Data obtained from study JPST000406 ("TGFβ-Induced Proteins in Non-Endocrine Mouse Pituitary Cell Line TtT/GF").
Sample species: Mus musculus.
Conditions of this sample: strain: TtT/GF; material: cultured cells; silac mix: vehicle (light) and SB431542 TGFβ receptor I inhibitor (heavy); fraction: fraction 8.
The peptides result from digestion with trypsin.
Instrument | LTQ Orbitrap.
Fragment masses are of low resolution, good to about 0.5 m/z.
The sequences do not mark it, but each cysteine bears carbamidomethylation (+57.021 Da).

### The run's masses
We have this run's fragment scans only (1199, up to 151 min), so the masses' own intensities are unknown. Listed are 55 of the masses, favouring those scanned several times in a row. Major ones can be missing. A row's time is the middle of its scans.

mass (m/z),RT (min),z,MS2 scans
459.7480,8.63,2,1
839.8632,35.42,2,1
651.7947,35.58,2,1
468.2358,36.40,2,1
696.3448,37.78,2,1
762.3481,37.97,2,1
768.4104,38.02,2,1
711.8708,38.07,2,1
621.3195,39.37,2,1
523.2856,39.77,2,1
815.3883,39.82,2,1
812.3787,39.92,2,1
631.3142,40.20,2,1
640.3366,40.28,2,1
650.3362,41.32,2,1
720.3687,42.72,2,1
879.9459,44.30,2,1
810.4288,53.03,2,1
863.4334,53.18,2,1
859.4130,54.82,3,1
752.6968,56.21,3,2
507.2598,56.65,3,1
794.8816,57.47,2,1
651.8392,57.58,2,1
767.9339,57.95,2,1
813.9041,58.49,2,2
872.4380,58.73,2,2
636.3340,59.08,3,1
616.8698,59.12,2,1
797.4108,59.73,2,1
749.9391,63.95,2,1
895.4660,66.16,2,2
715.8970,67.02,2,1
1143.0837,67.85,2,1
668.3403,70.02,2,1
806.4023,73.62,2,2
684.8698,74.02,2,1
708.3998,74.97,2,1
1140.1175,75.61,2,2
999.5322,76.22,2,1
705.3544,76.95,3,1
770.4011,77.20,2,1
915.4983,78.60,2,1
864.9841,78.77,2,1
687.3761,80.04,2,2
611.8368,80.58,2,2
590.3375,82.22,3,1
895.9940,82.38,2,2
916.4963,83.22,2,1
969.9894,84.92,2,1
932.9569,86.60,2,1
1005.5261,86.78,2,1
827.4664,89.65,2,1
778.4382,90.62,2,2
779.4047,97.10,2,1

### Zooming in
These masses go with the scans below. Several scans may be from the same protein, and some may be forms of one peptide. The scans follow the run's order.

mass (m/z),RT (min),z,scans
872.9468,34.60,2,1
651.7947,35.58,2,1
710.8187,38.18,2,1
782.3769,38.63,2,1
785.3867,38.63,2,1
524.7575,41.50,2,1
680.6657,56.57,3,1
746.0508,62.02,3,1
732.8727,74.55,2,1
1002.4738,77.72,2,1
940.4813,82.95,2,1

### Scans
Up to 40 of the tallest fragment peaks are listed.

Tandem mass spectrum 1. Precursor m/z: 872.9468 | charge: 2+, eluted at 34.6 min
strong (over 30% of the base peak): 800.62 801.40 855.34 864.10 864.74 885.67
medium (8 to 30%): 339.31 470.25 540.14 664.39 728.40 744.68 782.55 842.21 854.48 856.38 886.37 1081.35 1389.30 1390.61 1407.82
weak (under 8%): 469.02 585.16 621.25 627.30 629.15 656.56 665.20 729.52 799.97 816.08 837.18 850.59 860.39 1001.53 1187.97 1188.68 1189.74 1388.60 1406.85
Identified fragments: y(3) at 339.31; y(6) at 664.39; y(8) at 885.67; y(11) at 1188.68; b(9) at 860.39; b(11) at 1081.35; b(14) at 1406.85; y(16)-H2O++ at 799.97; b(6)-NH3 at 540.14; b(7)-NH3 at 627.30; b(8)-NH3 at 728.40; b(14)-H2O at 1388.60; p-H2O++ at 864.10; y(6) M+1 at 665.20; b(8)-NH3 M+1 at 729.52
Candidate: QQSAAASTDSK[Label:13C(6)]PIDASR[Label:13C(6)]
Confidence: 0.80
Source protein: Aminoacyl tRNA synthase complex-interacting multifunctional protein 1 (Aimp1, P31230), if the peptide is right

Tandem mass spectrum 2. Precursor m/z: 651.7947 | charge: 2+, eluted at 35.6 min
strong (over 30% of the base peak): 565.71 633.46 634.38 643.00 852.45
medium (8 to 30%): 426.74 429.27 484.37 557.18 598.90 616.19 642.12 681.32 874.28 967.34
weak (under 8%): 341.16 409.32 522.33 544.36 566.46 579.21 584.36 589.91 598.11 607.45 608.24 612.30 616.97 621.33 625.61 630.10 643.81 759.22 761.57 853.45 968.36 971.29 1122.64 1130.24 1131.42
Identified fragments: y(3) at 429.27; y(4) at 544.36; y(5) at 681.32; y(5)++ at 341.16; y(7) at 852.45; y(7)++ at 426.74; y(8) at 967.34; y(8)++ at 484.37; y(9)++ at 565.71; y(10)++ at 616.19; b(7) at 759.22; b(8) at 874.28; p-H2O++ at 643.00; y(7) M+1 at 853.45; y(8) M+1 at 968.36
Candidate: ATYDGNHDTFR[Label:13C(6)]
Confidence: 0.99
Source protein: ER lumen protein-retaining receptor 2 (Kdelr2, Q9CQM2) (or a close relative)

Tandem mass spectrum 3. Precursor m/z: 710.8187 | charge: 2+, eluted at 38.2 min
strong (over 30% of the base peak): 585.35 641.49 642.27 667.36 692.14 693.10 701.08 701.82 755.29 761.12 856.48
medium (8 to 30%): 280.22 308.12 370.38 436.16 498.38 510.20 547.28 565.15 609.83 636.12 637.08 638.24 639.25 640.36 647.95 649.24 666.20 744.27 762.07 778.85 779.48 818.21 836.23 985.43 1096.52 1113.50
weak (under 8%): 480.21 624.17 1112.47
Identified fragments: y(4) at 498.38; y(5) at 585.35; y(6) at 642.27; y(7) at 755.29; y(8) at 856.48; y(9) at 985.43; y(10) at 1113.50; b(2) at 308.12; b(3) at 436.16; b(4) at 565.15; b(5) at 666.20; b(7) at 836.23; y(4)-H2O at 480.21; y(6)-H2O at 624.17; y(10)-NH3 at 1096.52; b(4)-H2O at 547.28; b(5)-NH3 at 649.24; a(2) at 280.22; a(5) at 638.24; p-H2O++ at 701.82
Candidate: CFQETIGSQCGK[Label:13C(6)]
Confidence: 0.99
Source protein: Latent-transforming growth factor beta-binding protein 1 (Ltbp1, Q8CG19)

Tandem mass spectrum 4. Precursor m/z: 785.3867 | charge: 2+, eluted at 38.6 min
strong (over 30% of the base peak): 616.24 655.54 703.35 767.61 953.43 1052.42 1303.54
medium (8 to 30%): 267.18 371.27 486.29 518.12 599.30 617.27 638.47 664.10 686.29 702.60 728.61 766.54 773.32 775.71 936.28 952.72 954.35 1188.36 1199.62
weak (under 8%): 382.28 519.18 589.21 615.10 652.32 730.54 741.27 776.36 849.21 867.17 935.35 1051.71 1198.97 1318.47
Identified fragments: y(2) at 267.18; y(3) at 382.28; y(5) at 616.24; y(6) at 703.35; y(8) at 953.43; y(9) at 1052.42; y(10) at 1199.62; y(11)++ at 664.10; y(12)++ at 728.61; b(3) at 371.27; b(4) at 518.12; b(7) at 867.17; b(10) at 1188.36; b(11) at 1303.54; b(11)++ at 652.32; y(6)-NH3 at 686.29; y(7)-NH3 at 773.32; y(8)-H2O at 935.35; y(11)-H2O++ at 655.54; b(7)-H2O at 849.21; a(5) at 589.21; b(5)-H2O or y(5)-NH3 at 599.30; b(8)-H2O or y(8)-NH3 at 936.28; p-H2O++ at 776.36
Candidate: IEQFVYSSPHDNK[Label:13C(6)]
Confidence: 0.99
Source protein: Serine--tRNA ligase, cytoplasmic (Sars1, P26638)

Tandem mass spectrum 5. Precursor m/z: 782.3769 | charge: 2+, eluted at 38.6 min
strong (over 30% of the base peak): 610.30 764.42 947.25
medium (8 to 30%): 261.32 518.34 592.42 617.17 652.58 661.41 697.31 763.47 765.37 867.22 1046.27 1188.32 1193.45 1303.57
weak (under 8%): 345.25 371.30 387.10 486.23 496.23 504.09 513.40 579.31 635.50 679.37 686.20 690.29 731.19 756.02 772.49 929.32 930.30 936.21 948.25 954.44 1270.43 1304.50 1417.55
Compared with scan 4, the neutral mass is about 6.02 Da lighter. Shared peaks include scan 4's b(3), b(4), b(7), b(10) and b(11). Shifted by that mass: that scan's y(2) to 261.32, y(5) to 610.30, y(6) to 697.31, y(8) to 947.25, y(9) to 1046.27.
Identified fragments: y(2) at 261.32; y(4) at 513.40; y(5) at 610.30; y(6) at 697.31; y(8) at 947.25; y(9) at 1046.27; y(10) at 1193.45; y(11)++ at 661.41; b(3) at 371.30; b(4) at 518.34; b(5) at 617.17; b(7) at 867.22; b(8) at 954.44; b(10) at 1188.32; b(11) at 1303.57; b(12) at 1417.55; y(4)-NH3 at 496.23; y(5)-H2O at 592.42; y(6)-H2O at 679.37; y(8)-H2O at 929.32; y(8)-NH3 at 930.30; b(6)-NH3 at 763.47; b(8)-H2O at 936.21; b(11)++ or y(11)-H2O++ at 652.58; y(8) M+1 at 948.25
Candidate: IEQFVYSSPHDNK
Confidence: 0.99
Source protein: Serine--tRNA ligase, cytoplasmic (Sars1, P26638)

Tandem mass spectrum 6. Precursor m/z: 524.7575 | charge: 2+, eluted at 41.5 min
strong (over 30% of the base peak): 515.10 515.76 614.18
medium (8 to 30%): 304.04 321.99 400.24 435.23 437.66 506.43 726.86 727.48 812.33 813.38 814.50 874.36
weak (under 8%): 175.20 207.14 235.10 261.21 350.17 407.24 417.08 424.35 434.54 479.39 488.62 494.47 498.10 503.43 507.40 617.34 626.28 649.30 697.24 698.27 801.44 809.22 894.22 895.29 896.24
Identified fragments: y(3) at 400.24; y(4) at 515.10; y(5) at 614.18; y(6) at 727.48; y(7) at 874.36; y(7)++ at 437.66; b(3) at 321.99; b(4) at 435.23; b(6) at 649.30; b(7) at 809.22; b(8) at 896.24; y(4)-NH3 at 498.10; b(3)-H2O at 304.04; b(4)-H2O at 417.08; a(4) at 407.24; p-H2O++ at 515.76
Candidate: SSFLVDCSK[Label:13C(6)]
Confidence: 0.99
Source protein: Filamin-B (Flnb, Q80X90)

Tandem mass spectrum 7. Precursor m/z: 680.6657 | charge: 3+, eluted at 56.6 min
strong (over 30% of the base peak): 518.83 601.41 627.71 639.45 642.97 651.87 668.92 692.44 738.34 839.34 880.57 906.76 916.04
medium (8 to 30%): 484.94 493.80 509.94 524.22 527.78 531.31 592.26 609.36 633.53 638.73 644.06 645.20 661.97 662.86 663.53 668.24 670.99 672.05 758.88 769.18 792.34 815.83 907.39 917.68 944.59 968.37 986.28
Identified fragments: y(5) at 524.22; y(6) at 639.45; y(7) at 738.34; y(8) at 839.34; y(9) at 986.28; y(9)++ at 493.80; b(10)++ at 527.78; b(11)++ at 601.41; b(14)++ at 758.88; b(15)++ at 815.83; b(16)++ at 880.57; b(17)++ at 916.04; b(18)++ at 944.59; b(8)-H2O at 792.34; b(11)-H2O++ at 592.26; b(13)-H2O++ at 692.44
Candidate: THSPQTSAMLFTVDNEAGK[Label:13C(6)]
Confidence: 0.99
Source protein: Alanine--tRNA ligase, cytoplasmic (Aars1, Q8BGQ7)

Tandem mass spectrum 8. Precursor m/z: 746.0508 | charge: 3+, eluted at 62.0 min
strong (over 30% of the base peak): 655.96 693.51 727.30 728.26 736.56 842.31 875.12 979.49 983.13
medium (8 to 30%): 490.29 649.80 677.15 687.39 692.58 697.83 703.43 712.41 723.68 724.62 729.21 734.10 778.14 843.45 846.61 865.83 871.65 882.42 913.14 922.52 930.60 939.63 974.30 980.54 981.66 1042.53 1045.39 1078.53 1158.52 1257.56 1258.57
Identified fragments: y(7) at 727.30; y(8) at 842.31; y(9) at 979.49; y(9)++ at 490.29; y(10) at 1078.53; y(14)++ at 778.14; y(15)++ at 846.61; y(16)++ at 875.12; y(17)++ at 939.63; y(18)++ at 983.13; y(18)+++ at 655.96; y(19)+++ at 693.51; y(20)+++ at 712.41; b(9) at 882.42; b(10) at 1045.39; b(11) at 1158.52; b(12) at 1257.56; b(13)++ at 697.83; b(20)++ at 1042.53; y(16)-H2O++ at 865.83; y(8) M+1 at 843.45; y(9) M+1 at 980.54; b(12) M+1 at 1258.57
Candidate: TGISEGHTVYIVHDGFEGLAK[Label:13C(6)]
Confidence: 0.99
Source protein: ATP-dependent 6-phosphofructokinase, liver type (Pfkl, P12382)

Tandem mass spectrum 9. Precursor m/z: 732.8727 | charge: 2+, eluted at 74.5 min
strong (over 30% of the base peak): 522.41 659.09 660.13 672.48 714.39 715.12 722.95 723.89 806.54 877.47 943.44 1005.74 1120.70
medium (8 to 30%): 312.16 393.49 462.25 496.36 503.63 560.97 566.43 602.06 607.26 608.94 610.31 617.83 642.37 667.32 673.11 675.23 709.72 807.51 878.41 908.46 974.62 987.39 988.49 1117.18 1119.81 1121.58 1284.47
Identified fragments: y(3) at 393.49; y(4) at 522.41; y(6) at 806.54; y(7) at 877.47; y(8) at 1005.74; y(8)++ at 503.63; y(9) at 1120.70; y(9)++ at 560.97; y(10)++ at 610.31; y(11)++ at 667.32; b(8) at 943.44; b(11) at 1284.47; b(6)-NH3 or y(5)-NH3 at 642.37; p-H2O++ at 723.89; y(6) M+1 at 807.51; y(7) M+1 at 878.41; y(9) M+1 at 1121.58
Candidate: MNVDQAFHELVR[Label:13C(6)]
Confidence: 0.99
Source protein: Ras-related protein R-Ras2 (Rras2, P62071)

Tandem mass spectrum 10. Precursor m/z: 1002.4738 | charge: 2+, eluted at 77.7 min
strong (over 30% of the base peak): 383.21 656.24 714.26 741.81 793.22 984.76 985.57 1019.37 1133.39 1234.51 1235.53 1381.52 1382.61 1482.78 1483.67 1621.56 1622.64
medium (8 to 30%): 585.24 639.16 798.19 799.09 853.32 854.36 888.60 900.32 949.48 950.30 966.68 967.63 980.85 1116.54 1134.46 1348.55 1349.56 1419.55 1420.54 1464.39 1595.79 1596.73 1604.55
Identified fragments: y(3) at 383.21; y(5) at 585.24; y(6) at 656.24; y(7) at 793.22; y(9) at 1019.37; y(10) at 1133.39; y(11) at 1234.51; y(12) at 1381.52; y(13) at 1482.78; y(13)++ at 741.81; y(14) at 1595.79; y(14)++ at 798.19; y(16)++ at 900.32; b(12) at 1348.55; b(13) at 1419.55; b(15) at 1621.56; y(6)-NH3 at 639.16; b(8)-H2O at 853.32; b(15)-NH3 at 1604.55; b(8)-H2O M+1 at 854.36; y(10) M+1 at 1134.46; y(11) M+1 at 1235.53; b(12) M+1 at 1349.56; y(12) M+1 at 1382.61; b(13) M+1 at 1420.54; y(13) M+1 at 1483.67; y(14) M+1 at 1596.73; b(15) M+1 at 1622.64
Candidate: GFGFITFTNPEHASDAMR[Label:13C(6)]
Confidence: 0.99
Source protein: RNA-binding protein 3 (Rbm3, O89086)

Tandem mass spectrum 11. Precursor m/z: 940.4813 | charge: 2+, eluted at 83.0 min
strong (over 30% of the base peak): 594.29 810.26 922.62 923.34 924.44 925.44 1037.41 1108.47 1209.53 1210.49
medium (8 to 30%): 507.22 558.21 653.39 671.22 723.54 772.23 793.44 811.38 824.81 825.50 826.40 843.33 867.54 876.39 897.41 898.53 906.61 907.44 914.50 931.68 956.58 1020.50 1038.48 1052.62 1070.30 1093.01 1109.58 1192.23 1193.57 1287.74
Identified fragments: y(8) at 924.44; b(9) at 956.58; y(7)-H2O at 793.44; y(8)-NH3 at 907.44; y(11)-NH3 at 1193.57; b(7)-H2O at 723.54; y(5) or b(6)-NH3 at 653.39; y(9) or b(10)-NH3 at 1052.62; p-H2O++ at 931.68; y(8) M+1 at 925.44
Candidate: SQVEILASQLTGLM[Oxidation]DMK
Confidence: 0.65
Other possibilities: SQVEILASQLTGLMDM[Oxidation]K [0.25]
Localization is not certain.
Source protein: Sortilin-related receptor (Sorl1, O88307)

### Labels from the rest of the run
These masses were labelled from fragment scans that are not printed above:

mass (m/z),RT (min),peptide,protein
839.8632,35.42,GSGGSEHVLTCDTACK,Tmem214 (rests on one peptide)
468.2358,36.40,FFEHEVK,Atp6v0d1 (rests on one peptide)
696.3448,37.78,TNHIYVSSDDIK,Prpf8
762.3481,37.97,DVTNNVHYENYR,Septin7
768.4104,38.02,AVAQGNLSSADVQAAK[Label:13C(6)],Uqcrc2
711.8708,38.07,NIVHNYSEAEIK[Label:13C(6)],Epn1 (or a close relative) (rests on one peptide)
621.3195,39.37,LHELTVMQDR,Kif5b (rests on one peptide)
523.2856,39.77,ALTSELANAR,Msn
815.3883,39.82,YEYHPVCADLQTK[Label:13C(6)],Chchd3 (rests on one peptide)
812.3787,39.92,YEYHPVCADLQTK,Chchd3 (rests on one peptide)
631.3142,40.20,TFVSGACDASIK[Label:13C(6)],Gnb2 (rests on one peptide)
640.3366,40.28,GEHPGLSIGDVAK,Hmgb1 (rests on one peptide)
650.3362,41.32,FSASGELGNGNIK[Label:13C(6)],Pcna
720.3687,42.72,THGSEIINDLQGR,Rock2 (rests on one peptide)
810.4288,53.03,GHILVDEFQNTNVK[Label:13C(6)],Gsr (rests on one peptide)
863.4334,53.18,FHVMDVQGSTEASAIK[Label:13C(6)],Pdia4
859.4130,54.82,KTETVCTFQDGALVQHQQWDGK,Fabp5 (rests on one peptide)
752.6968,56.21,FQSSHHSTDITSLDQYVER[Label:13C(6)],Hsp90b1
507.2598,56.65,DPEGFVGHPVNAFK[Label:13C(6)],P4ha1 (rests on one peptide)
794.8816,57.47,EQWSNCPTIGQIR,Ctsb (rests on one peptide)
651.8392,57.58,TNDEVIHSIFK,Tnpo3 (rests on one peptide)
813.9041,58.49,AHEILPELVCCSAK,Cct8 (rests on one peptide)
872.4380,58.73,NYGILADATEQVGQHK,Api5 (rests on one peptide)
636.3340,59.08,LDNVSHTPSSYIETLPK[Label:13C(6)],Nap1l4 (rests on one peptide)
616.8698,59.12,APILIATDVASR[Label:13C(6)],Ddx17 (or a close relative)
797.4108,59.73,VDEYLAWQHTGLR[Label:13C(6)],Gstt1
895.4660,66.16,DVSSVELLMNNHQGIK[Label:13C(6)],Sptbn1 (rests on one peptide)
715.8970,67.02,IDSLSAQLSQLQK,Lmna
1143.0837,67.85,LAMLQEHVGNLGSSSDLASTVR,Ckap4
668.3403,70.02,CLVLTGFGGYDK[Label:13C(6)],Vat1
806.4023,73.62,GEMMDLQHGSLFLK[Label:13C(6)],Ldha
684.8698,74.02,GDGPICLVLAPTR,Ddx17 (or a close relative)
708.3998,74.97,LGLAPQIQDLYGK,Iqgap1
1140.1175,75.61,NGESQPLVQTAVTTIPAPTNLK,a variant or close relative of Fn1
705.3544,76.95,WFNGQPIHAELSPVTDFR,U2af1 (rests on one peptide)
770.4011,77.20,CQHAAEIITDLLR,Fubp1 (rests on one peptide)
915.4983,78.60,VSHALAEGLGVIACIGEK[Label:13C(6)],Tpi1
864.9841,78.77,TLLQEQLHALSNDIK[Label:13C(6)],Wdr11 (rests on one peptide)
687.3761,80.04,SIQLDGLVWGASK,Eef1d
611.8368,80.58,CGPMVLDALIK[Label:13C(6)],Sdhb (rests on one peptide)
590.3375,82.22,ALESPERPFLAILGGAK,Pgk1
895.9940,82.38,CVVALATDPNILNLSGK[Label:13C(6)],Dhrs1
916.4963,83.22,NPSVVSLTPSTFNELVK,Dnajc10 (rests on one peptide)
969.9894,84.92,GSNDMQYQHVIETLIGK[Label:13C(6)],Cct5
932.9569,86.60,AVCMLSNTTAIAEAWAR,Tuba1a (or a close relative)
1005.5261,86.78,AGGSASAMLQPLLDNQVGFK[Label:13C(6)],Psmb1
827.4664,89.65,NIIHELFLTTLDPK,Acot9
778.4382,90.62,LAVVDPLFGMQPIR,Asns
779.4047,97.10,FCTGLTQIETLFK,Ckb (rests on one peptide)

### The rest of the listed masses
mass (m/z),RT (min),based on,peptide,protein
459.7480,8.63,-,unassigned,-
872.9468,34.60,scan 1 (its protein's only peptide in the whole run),QQSAAASTDSK[Label:13C(6)]PIDASR[Label:13C(6)] (uncertain),"Aimp1, if the peptide is right (rests on one peptide)"
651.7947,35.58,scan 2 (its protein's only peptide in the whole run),ATYDGNHDTFR[Label:13C(6)],Kdelr2 (or a close relative) (rests on one peptide)
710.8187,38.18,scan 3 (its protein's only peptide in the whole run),CFQETIGSQCGK[Label:13C(6)],Ltbp1 (rests on one peptide)
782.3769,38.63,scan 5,IEQFVYSSPHDNK,Sars1
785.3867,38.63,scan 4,IEQFVYSSPHDNK[Label:13C(6)],Sars1
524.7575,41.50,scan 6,SSFLVDCSK[Label:13C(6)],Flnb
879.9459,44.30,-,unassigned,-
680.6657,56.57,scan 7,THSPQTSAMLFTVDNEAGK[Label:13C(6)],Aars1
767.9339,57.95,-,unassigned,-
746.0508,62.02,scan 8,TGISEGHTVYIVHDGFEGLAK[Label:13C(6)],Pfkl
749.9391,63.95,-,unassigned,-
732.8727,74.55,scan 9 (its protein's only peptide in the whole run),MNVDQAFHELVR[Label:13C(6)],Rras2 (rests on one peptide)
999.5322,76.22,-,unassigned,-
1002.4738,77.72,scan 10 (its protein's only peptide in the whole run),GFGFITFTNPEHASDAMR[Label:13C(6)],Rbm3 (rests on one peptide)
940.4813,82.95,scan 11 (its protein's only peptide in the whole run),SQVEILASQLTGLM[Oxidation]DMK (site uncertain),Sorl1 (rests on one peptide)